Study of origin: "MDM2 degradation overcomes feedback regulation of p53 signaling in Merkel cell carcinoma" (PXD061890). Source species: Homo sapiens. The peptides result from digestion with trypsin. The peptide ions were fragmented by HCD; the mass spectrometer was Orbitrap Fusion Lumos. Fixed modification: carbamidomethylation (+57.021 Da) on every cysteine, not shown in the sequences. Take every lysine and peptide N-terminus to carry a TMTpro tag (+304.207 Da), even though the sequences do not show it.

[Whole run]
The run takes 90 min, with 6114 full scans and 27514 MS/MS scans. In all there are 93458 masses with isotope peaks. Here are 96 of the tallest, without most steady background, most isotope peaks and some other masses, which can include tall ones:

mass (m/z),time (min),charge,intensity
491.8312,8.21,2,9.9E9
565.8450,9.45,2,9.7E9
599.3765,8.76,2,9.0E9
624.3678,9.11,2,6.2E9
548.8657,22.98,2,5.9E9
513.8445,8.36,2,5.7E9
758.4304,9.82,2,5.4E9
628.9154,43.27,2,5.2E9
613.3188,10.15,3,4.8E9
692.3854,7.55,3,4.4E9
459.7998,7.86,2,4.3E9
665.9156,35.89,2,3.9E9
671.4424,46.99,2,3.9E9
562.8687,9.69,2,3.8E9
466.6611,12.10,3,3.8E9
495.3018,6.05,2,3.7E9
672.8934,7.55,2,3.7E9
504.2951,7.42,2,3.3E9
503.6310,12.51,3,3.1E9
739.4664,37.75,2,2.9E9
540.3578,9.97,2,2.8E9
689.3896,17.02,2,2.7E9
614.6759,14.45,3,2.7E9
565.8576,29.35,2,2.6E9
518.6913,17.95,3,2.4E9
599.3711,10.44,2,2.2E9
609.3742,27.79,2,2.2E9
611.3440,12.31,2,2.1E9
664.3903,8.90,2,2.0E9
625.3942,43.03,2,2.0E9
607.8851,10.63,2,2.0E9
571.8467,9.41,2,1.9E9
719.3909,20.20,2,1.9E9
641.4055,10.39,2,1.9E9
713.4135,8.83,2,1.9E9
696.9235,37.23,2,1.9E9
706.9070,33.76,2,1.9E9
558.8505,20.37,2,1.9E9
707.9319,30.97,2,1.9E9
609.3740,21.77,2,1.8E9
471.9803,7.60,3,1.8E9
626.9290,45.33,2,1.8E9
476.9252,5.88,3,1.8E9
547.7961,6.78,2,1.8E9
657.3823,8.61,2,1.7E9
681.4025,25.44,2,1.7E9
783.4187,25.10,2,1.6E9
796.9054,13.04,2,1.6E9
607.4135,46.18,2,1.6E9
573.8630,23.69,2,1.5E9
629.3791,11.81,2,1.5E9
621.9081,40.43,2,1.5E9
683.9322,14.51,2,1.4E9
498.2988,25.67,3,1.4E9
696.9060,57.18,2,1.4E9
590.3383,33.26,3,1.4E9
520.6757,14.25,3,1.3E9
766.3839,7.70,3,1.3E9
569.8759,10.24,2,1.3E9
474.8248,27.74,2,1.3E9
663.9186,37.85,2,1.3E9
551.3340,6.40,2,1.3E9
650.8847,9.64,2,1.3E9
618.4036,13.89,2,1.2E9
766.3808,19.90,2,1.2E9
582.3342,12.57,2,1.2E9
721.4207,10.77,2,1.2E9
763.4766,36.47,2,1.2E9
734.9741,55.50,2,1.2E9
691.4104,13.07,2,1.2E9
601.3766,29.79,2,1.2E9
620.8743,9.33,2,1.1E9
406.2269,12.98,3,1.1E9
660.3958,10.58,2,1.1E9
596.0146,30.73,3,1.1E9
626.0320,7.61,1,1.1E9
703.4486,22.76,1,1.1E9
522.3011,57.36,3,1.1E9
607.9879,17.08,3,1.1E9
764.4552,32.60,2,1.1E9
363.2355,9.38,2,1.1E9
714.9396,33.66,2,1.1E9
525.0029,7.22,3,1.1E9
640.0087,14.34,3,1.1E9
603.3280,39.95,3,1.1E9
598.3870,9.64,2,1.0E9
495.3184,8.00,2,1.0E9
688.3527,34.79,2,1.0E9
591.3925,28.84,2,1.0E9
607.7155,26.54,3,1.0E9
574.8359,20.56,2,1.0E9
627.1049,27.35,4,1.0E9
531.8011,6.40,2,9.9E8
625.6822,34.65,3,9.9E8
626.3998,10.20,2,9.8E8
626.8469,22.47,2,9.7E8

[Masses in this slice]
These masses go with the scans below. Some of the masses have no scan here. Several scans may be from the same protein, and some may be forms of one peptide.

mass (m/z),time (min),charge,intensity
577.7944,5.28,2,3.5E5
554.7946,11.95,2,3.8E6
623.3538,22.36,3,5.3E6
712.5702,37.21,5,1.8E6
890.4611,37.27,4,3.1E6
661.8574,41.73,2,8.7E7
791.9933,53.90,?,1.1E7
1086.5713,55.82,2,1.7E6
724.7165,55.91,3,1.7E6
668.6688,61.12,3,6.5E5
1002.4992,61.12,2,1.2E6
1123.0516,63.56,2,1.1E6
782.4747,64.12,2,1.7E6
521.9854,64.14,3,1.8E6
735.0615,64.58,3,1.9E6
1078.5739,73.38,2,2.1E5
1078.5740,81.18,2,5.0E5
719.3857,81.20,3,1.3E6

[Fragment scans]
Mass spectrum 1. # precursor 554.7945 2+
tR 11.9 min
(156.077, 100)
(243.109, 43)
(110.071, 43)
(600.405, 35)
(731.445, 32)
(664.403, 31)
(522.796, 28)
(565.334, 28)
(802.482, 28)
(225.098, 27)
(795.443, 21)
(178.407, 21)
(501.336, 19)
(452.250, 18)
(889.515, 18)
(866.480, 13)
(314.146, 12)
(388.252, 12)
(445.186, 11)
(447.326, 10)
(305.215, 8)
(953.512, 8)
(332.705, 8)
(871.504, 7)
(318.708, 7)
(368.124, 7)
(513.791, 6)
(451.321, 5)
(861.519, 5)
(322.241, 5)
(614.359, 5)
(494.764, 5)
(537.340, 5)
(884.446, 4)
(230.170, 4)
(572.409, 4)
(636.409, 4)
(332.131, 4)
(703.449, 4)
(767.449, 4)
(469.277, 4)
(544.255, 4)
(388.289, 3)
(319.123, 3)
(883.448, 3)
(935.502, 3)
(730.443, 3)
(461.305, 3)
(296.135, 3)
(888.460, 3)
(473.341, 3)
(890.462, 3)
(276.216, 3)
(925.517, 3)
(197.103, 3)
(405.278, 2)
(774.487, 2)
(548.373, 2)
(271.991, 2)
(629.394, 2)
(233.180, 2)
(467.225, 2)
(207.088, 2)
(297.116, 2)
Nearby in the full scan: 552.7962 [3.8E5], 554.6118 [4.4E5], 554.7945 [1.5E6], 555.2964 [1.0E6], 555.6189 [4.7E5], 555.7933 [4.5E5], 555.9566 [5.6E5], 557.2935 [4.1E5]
Interpreted peaks: Imm-H 110.071, y1 156.077, y2-H2O 225.098, y2 243.109, y3-H2O 296.135, tag ion 305.215, y3 314.146, y4 445.186, b1 452.250, b2-CH4SO 501.336, p-CH4SO^2+ 522.796, a2 537.340, y5 544.255, b2 565.334, b3-CH4SO 600.405, a3 636.409, b3 664.403, b4-CH4SO 731.445, a4 767.449, b4 795.443, b5-CH4SO 802.482, b5 866.480, b6-CH4SO 889.515, a6 925.517, b6-H2O 935.502, b6 953.512
Likeliest peptide: M(ox)IVMASH
Posterior probability: 99%
Alternatives: -
Source protein: T-complex protein 1 subunit theta (CCT8, P50990)

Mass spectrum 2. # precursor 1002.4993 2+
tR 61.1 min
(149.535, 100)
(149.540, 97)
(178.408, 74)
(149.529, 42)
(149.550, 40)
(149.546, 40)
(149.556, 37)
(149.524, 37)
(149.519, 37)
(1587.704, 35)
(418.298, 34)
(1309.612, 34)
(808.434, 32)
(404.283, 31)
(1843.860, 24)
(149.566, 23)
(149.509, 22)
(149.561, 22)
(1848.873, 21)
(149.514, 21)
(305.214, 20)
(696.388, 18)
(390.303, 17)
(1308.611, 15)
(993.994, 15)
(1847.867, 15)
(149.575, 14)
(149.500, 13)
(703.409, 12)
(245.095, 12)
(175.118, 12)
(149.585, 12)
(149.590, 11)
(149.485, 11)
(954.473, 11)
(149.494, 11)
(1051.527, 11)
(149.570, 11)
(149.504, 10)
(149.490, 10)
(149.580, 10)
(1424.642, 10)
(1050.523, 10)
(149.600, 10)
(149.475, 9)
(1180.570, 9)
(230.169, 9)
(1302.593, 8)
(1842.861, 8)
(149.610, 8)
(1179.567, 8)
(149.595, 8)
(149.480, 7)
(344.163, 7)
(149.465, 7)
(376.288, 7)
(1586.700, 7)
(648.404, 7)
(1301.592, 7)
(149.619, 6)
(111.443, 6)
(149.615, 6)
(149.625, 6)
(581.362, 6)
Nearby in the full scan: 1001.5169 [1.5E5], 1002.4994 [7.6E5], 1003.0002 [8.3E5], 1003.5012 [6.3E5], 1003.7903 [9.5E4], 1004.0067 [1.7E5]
Interpreted peaks: y1 175.118, tag ion 305.214, a1 390.303, b1 418.298, b2 581.362, b3 696.388, y6 703.409, b5 954.473, p-NH3^2+ 993.994, y9 1050.523, y9 13C 1051.527, y10 1179.567, y10 13C 1180.570, b8 1301.592, b8 13C 1302.593, y11 1308.611, y13 1586.700
Likeliest peptide: IYDEEMSELSNLTR
Posterior probability: 90%
Alternatives: -
Source protein: LON peptidase N-terminal domain and RING finger protein 2 (LONRF2, Q1L5Z9)

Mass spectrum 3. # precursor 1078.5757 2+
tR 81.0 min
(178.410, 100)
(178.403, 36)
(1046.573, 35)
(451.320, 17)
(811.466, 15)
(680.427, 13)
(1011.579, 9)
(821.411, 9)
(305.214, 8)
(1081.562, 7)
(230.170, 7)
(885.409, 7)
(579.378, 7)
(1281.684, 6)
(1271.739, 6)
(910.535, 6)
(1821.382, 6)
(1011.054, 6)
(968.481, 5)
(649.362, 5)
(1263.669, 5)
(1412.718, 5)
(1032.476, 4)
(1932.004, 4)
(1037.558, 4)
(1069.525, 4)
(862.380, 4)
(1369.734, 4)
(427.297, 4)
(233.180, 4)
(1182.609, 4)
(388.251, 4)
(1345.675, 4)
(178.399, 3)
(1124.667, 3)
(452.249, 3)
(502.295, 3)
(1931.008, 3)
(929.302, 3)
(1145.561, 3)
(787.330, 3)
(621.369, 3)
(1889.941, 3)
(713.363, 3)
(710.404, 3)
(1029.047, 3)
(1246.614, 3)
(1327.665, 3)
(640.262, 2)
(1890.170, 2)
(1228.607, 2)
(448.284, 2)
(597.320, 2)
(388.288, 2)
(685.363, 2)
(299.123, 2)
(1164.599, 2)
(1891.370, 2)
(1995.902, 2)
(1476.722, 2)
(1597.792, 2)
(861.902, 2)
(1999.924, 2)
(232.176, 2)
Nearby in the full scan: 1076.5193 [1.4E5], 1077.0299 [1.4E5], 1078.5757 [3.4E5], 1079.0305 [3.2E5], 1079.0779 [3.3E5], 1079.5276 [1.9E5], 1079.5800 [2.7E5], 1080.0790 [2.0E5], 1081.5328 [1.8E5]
Interpreted peaks: tag ion 305.214, y1 451.320, b1 452.249, b2-CH4SO 502.295, y2 579.378, b3-CH4SO 649.362, y3 680.427, a3 685.363, b3 713.363, y4 811.466, b5-CH4SO 821.411, b5 885.409, y5 910.535, b6-CH4SO 968.481, y6 1011.579, b6 1032.476, p-CH4SO^2+ 1046.573, b7-CH4SO 1081.562, y7 1124.667, b7 1145.561, b8-CH4SO 1182.609, b8-H2O 1228.607, b8 1246.614, y8 1271.739, b9-CH4SO 1281.684, b9-H2O 1327.665, b9 1345.675, y9-NH3 1369.734, b10-CH4SO 1412.718, b10 1476.722
Likeliest peptide: M(ox)NFGDFLTVMTQK
Posterior probability: 99%
Alternatives: -
Source protein: Centrin-2 (CETN2, P41208)

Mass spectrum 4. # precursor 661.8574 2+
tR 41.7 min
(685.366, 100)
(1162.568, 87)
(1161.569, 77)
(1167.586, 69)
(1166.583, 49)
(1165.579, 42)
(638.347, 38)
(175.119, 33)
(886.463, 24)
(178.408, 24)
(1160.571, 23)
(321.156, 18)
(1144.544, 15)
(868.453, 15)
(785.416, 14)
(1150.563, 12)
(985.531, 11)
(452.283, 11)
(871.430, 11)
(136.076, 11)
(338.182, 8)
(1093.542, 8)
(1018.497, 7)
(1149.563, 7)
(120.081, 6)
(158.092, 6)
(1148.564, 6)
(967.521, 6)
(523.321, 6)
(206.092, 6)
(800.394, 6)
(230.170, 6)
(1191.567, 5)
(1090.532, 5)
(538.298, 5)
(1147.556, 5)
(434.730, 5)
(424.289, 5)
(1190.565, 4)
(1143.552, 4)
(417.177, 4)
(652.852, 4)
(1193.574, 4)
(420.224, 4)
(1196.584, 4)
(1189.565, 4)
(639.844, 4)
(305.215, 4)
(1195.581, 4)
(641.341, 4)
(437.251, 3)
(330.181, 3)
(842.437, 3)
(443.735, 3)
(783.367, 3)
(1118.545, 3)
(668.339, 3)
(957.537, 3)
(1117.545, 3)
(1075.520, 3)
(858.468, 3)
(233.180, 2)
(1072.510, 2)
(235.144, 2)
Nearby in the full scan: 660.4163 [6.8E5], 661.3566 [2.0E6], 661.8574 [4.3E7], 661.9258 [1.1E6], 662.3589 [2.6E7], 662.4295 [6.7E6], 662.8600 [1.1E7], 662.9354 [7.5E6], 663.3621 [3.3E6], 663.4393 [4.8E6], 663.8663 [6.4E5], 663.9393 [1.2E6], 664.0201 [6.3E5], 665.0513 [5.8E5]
Interpreted peaks: Imm-F 120.081, Imm-Y 136.076, y1-NH3 158.092, y1 175.119, tag ion 305.215, y2-NH3 321.156, y2 338.182, y3-NH3 420.224, a1 424.289, y3 437.251, b1 452.283, b2 523.321, y4 538.298, b3 638.347, p-H2O^2+ 652.852, y5-NH3 668.339, y5 685.366, y6-NH3 783.367, b4 785.416, y6 800.394, a5 858.468, b5-H2O 868.453, y7 871.430, b5 886.463, a6 957.537, b6-H2O 967.521, b6 985.531
Likeliest peptide: FADFTVYR
Posterior probability: 99%
Alternatives: -
Source protein: Protein AATF (AATF, Q9NY61)

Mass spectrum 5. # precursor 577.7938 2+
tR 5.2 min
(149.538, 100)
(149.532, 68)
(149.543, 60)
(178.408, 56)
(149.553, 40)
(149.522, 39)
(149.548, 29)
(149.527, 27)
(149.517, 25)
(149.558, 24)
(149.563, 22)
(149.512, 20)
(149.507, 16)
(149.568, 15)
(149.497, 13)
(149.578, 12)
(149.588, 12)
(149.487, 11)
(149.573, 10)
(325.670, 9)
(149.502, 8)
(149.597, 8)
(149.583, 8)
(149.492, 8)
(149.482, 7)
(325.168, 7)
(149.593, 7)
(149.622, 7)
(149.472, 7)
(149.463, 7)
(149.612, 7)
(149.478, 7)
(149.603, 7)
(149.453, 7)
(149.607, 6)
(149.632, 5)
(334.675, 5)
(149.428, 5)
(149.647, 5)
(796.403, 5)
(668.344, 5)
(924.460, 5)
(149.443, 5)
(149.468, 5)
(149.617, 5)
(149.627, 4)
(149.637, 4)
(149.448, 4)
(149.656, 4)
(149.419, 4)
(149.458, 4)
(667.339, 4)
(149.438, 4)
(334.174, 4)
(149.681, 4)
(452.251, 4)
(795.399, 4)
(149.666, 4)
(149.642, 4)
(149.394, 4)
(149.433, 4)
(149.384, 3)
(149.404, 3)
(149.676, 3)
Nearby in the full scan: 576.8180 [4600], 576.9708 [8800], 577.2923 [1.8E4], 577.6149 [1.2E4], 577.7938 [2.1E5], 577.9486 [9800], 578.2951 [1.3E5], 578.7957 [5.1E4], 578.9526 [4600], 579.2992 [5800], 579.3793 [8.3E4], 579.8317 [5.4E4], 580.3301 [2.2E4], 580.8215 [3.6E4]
Interpreted peaks: none made
Likeliest peptide: none found

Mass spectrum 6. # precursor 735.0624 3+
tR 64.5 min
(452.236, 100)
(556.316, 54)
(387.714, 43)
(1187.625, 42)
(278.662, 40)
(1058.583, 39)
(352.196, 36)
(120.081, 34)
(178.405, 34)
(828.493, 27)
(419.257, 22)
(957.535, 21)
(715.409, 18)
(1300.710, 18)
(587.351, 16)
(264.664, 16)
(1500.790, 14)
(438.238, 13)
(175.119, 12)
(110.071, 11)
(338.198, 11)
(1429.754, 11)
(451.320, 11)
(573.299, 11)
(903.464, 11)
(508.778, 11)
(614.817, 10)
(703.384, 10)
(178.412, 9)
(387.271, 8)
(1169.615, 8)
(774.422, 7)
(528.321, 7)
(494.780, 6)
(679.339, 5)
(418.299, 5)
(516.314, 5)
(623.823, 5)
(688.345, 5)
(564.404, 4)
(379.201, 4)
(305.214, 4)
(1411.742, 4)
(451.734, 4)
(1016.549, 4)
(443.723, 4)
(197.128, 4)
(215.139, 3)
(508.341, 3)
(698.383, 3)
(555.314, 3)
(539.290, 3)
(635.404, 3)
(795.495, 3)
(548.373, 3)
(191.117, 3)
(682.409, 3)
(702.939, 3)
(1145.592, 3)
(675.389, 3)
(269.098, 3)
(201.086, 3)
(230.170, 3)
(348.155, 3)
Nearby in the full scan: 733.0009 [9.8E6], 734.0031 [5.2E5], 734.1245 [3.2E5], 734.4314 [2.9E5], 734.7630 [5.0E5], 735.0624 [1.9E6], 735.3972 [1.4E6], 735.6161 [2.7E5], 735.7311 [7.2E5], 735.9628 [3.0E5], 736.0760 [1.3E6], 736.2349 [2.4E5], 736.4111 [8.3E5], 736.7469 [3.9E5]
Interpreted peaks: Imm-H 110.071, Imm-F 120.081, y1 175.119, internal AE 201.086, b2^2+ 278.662, tag ion 305.214, internal FAE 348.155, b3^2+ 352.196, b4-NH3^2+ 379.201, y3 387.271, b4^2+ 387.714, b1 419.257, b5-NH3^2+ 443.723, b5^2+ 452.236, b6^2+ 508.778, y4 516.314, a2 528.321, b2-NH3 539.290, b2 556.316, b7^2+ 573.299, y5 587.351, b8-H2O^2+ 614.817, b8^2+ 623.823, a3 675.389, b9-H2O^2+ 679.339, b9^2+ 688.345, y6-NH3 698.383, b3 703.384, y6 715.409, b4 774.422, y7 828.493, b5 903.464, y8 957.535, b6 1016.549, y9 1058.583, b7 1145.592, y10-H2O 1169.615, y10 1187.625, y11 1300.710, y12-H2O 1411.742, y12 1429.754, y13 1500.790
Likeliest peptide: NHFAEIETELQAELVR
Posterior probability: 99%
Alternatives: -
Source protein: Chromosome-associated kinesin KIF4A (KIF4A, O95239)

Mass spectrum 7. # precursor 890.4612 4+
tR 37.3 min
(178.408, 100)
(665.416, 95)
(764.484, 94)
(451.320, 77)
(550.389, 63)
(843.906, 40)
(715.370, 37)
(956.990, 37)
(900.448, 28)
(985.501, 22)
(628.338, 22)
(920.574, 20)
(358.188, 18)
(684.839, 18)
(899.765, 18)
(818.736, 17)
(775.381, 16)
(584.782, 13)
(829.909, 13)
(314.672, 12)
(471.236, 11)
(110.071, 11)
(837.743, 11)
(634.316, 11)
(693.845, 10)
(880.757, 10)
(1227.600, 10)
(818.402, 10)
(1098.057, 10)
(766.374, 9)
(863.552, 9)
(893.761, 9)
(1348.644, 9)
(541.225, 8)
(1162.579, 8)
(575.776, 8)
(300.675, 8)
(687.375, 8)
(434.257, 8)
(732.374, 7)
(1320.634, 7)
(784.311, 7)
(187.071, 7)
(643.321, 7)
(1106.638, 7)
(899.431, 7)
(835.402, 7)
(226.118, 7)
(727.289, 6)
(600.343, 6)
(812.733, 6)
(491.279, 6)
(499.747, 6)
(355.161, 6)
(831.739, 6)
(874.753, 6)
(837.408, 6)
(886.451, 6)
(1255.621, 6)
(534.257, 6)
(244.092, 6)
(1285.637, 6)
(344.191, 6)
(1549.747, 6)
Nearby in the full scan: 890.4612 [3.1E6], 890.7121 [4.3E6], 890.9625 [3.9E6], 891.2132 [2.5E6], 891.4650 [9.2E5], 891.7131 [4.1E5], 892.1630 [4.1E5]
Interpreted peaks: Imm-H 110.071, internal EG 187.071, internal PQ 226.118, internal GEG 244.092, b3^2+ 314.672, internal PQE 355.161, b4^2+ 358.188, b1 434.257, y1 451.320, b6^2+ 471.236, b2 491.279, b7^2+ 499.747, b8-H2O^2+ 534.257, internal PQEEG 541.225, y2 550.389, b9-H2O^2+ 584.782, a3 600.343, b3 628.338, b10-H2O^2+ 634.316, b10^2+ 643.321, y3 665.416, b11-H2O^2+ 684.839, a4 687.375, b11^2+ 693.845, b4 715.370, b18^3+ 732.374, y4 764.484, b12-H2O^2+ 766.374, b12^2+ 775.381, b20^3+ 818.402, b20^3+ 13C 818.736, b21^3+ 837.408, b21^3+ 13C 837.743, b13^2+ 843.906, y5 863.552, b23^3+ 899.431, b23^3+ 13C 899.765, b14^2+ 900.448, y6 920.574, b15^2+ 956.990, b16^2+ 985.501, b18^2+ 1098.057, y8 1106.638, b19^2+ 1162.579, b21^2+ 1255.621, b10 1285.637, b23^2+ 1348.644, b12 1549.747
Likeliest peptide: EGHSPEGSTVTYHLLGPQEEGEGVVDVK
Posterior probability: 99%
Alternatives: -
Source protein: Peroxisomal membrane protein PEX14 (PEX14, O75381)

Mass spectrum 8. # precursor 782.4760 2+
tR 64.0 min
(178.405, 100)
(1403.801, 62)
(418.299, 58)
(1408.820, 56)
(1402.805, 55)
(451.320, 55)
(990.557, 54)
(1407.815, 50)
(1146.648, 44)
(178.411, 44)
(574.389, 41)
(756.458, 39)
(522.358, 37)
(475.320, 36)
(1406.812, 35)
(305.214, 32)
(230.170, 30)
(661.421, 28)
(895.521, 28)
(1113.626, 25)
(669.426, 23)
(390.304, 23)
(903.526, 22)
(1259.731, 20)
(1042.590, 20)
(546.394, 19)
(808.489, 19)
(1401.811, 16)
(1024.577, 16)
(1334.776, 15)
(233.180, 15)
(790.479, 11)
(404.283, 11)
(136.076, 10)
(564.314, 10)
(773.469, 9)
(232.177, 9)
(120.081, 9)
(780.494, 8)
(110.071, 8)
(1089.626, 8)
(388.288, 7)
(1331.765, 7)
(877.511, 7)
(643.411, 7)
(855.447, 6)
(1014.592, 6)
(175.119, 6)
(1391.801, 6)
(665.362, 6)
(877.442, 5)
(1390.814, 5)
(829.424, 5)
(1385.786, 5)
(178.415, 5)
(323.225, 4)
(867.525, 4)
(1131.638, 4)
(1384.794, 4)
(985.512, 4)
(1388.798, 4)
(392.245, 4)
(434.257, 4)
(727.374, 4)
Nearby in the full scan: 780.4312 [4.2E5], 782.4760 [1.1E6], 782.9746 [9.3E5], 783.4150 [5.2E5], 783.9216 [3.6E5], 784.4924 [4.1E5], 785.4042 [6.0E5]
Interpreted peaks: Imm-F 120.081, tag ion 305.214, a1 390.304, b1 418.299, y1 451.320, b2 475.320, y2 522.358, a3 546.394, b3 574.389, b4-H2O 643.411, b4 661.421, y3 669.426, y4 756.458, p-H2O^2+ 773.469, a5 780.494, b5-H2O 790.479, b5 808.489, a6 867.525, b6-H2O 877.511, b6 895.521, y5 903.526, y6 990.557, a7 1014.592, b7-H2O 1024.577, b7 1042.590, y7 1089.626, b8 1113.626, y8 1146.648
Likeliest peptide: LGVSFSFAK
Posterior probability: 99%
Alternatives: -
Source protein: G patch domain-containing protein 8 (GPATCH8, Q9UKJ3)

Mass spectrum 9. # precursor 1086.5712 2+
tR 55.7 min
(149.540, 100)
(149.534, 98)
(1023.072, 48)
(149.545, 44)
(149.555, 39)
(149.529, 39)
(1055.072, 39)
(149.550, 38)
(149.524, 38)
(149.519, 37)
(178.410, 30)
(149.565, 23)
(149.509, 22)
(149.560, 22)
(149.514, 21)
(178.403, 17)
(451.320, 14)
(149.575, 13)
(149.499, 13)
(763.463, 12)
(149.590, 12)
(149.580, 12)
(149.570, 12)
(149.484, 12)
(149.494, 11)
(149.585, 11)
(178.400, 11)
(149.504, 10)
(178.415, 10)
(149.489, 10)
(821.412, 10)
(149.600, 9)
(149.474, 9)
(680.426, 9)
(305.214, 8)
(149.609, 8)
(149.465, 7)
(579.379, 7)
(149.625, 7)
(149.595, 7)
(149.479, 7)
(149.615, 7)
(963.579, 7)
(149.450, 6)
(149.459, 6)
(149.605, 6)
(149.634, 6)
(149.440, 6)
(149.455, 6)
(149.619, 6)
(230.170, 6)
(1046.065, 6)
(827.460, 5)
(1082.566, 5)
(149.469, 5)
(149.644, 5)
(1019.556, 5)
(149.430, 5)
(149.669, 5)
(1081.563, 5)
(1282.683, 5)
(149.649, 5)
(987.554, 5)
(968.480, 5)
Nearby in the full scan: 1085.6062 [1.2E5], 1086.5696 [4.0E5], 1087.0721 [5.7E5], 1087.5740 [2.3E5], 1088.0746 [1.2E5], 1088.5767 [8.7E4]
Relative to scan 3, this peptide measures about 15.99 Da heavier. The peaks in common include scan 3's y1, y2 and y3. Moved by the same mass: that scan's y4 to 827.460.
Interpreted peaks: tag ion 305.214, y1 451.320, y2 579.379, y3 680.426, y4-CH4SO 763.463, b5-CH4SO 821.412, y4 827.460, y6-CH4SO 963.579, b6-CH4SO 968.480, b7-CH4SO 1081.563, b7-CH4SO 13C 1082.566
Likeliest peptide: M(ox)NFGDFLTVM(ox)TQK
Posterior probability: 90%
Alternatives: -
Source protein: Centrin-2 (CETN2, P41208)

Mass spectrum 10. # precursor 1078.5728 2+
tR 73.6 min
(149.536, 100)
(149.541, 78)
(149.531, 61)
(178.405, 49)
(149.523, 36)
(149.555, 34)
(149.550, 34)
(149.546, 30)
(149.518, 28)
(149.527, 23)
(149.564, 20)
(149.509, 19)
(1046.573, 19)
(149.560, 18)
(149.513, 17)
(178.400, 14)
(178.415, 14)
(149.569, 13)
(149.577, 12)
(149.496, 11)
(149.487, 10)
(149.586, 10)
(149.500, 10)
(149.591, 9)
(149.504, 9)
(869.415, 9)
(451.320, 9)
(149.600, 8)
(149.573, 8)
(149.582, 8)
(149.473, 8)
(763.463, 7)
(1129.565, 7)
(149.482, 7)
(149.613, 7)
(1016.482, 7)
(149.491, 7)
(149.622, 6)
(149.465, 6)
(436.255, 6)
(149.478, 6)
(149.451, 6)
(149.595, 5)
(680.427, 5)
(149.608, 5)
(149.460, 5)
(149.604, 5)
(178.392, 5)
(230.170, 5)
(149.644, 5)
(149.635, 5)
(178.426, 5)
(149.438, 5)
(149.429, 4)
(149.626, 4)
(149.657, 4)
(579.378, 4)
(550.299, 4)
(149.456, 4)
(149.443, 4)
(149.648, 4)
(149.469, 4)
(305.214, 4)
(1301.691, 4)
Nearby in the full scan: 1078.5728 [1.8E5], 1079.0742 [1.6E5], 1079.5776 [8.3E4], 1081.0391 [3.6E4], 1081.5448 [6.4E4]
Same precursor as scan 3, but 7 min earlier. A modification may sit on another residue here, which would move the fragments between the two sites. Recurring here: that scan's y1, y2 and y3.
Interpreted peaks: tag ion 305.214, b1 436.255, y1 451.320, b2 550.299, y2 579.378, y3 680.427, y4-CH4SO 763.463, b5 869.415, b6 1016.482, p-CH4SO^2+ 1046.573, b7 1129.565
Likeliest peptide: MNFGDFLTVM(ox)TQK
Posterior probability: 90%
Alternatives: -
Source protein: Centrin-2 (CETN2, P41208)

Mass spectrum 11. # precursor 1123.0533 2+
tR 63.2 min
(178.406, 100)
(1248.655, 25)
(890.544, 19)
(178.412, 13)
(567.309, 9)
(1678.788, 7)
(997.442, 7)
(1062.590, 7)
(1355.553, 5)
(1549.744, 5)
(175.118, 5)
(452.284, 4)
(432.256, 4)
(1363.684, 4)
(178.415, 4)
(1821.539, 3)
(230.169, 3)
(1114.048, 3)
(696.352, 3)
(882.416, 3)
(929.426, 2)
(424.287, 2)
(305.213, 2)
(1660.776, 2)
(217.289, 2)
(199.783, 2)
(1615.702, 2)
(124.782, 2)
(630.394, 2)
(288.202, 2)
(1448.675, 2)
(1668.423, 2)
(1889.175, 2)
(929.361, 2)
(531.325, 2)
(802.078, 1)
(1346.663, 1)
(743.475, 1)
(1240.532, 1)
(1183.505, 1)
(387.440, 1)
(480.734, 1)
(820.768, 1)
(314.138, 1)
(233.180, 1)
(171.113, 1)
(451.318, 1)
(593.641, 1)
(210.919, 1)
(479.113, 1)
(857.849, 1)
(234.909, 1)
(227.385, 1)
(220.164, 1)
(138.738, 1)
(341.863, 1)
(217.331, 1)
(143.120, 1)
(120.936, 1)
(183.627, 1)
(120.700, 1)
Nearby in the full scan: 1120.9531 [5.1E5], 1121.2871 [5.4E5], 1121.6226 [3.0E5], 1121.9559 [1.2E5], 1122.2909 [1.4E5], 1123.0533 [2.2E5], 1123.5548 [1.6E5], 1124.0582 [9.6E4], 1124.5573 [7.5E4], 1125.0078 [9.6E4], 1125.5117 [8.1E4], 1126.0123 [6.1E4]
Interpreted peaks: y1 175.118, y2 288.202, tag ion 305.213, a1 424.287, y4 432.256, b1 452.284, y5 531.325, b2 567.309, y6 630.394, b3 696.352, y7 743.475, b5 882.416, y8 890.544, b6 997.442, y10 1062.590, p-H2O^2+ 1114.048, b8 1183.505, b9 1240.532, y12 1248.655, y13-NH3 1346.663, b10 1355.553, y13 1363.684, y15 1549.744, b12 1615.702, y16-H2O 1660.776, y16 1678.788
Likeliest peptide: FDEGEDGEGDFLVVGSIR
Posterior probability: 99%
Alternatives: -
Source protein: Protein AATF (AATF, Q9NY61)

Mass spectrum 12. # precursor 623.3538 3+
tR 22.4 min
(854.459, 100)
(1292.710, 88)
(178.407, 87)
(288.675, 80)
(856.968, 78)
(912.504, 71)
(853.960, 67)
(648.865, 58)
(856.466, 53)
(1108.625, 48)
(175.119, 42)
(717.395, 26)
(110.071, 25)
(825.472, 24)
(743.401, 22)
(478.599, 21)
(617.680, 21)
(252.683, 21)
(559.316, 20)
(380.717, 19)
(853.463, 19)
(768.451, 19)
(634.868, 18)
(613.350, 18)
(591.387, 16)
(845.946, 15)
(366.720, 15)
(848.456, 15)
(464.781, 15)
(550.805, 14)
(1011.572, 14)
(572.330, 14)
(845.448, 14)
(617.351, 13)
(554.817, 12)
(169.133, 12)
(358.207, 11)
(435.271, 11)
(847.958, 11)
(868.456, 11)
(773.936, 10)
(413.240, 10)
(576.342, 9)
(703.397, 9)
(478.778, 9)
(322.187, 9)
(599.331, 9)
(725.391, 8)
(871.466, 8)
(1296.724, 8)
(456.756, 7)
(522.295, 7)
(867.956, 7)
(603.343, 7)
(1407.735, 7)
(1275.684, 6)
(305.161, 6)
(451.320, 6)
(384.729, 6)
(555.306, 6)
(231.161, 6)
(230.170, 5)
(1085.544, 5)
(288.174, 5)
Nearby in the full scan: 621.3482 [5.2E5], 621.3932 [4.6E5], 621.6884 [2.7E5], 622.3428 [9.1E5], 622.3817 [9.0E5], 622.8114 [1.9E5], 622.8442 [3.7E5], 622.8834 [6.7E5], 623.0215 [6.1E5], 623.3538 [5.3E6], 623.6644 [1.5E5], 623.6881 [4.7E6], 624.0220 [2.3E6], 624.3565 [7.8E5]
Interpreted peaks: Imm-H 110.071, y1 175.119, b1^2+ 231.161, b2^2+ 288.675, y2-NH3 305.161, y2 322.187, b4^2+ 380.717, y6^2+ 384.729, y7^2+ 413.240, y3 435.271, y8^2+ 456.756, b6^2+ 478.778, b7^2+ 522.295, b8^2+ 550.805, y10^2+ 554.817, y4-NH3 555.306, b2-NH3 559.316, y4 572.330, b2 576.342, b9^2+ 599.331, p-H2O^3+ 617.351, p-NH3^3+ 617.680, b10^2+ 648.865, b11^2+ 717.395, b4-NH3 743.401, y6 768.451, b12^2+ 773.936, y7 825.472, y8 912.504, y9 1011.572, y10 1108.625, y12-NH3 1275.684, y12 1292.710, b10 1296.724, y13 1407.735
Likeliest peptide: RDPSPVSGPVHLFR
Posterior probability: 99%
Alternatives: -
Source protein: N-acetylglucosamine-1-phosphotransferase subunit gamma (GNPTG, Q9UJJ9)

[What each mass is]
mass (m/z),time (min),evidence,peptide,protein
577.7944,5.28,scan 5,unlabelled,-
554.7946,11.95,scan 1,M(ox)IVMASH,CCT8
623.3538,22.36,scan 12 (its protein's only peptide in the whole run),RDPSPVSGPVHLFR,GNPTG (rests on one peptide)
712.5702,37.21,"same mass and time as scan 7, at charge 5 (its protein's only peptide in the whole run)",EGHSPEGSTVTYHLLGPQEEGEGVVDVK,PEX14 (rests on one peptide)
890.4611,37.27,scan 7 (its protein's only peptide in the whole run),EGHSPEGSTVTYHLLGPQEEGEGVVDVK,PEX14 (rests on one peptide)
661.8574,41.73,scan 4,FADFTVYR,AATF
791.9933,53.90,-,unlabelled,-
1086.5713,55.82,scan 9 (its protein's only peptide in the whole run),M(ox)NFGDFLTVM(ox)TQK,CETN2 (rests on one peptide)
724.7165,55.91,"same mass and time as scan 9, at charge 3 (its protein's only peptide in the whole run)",M(ox)NFGDFLTVM(ox)TQK,CETN2 (rests on one peptide)
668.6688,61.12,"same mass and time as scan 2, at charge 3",IYDEEMSELSNLTR,LONRF2
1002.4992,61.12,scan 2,IYDEEMSELSNLTR,LONRF2
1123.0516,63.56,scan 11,FDEGEDGEGDFLVVGSIR,AATF
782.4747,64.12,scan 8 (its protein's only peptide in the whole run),LGVSFSFAK,GPATCH8 (rests on one peptide)
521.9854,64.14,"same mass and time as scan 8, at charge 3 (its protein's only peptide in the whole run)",LGVSFSFAK,GPATCH8 (rests on one peptide)
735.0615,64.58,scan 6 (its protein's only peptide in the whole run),NHFAEIETELQAELVR,KIF4A (rests on one peptide)
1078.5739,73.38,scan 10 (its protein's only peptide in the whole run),MNFGDFLTVM(ox)TQK,CETN2 (rests on one peptide)
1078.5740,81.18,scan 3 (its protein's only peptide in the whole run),M(ox)NFGDFLTVMTQK,CETN2 (rests on one peptide)
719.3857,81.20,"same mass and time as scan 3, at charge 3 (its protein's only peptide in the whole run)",M(ox)NFGDFLTVMTQK,CETN2 (rests on one peptide)

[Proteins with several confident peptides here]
- Scans 4 and 11: 2 peptides of Protein AATF (AATF, Q9NY61). These scans cover residues 40-57 and 356-363 of its 560 residues.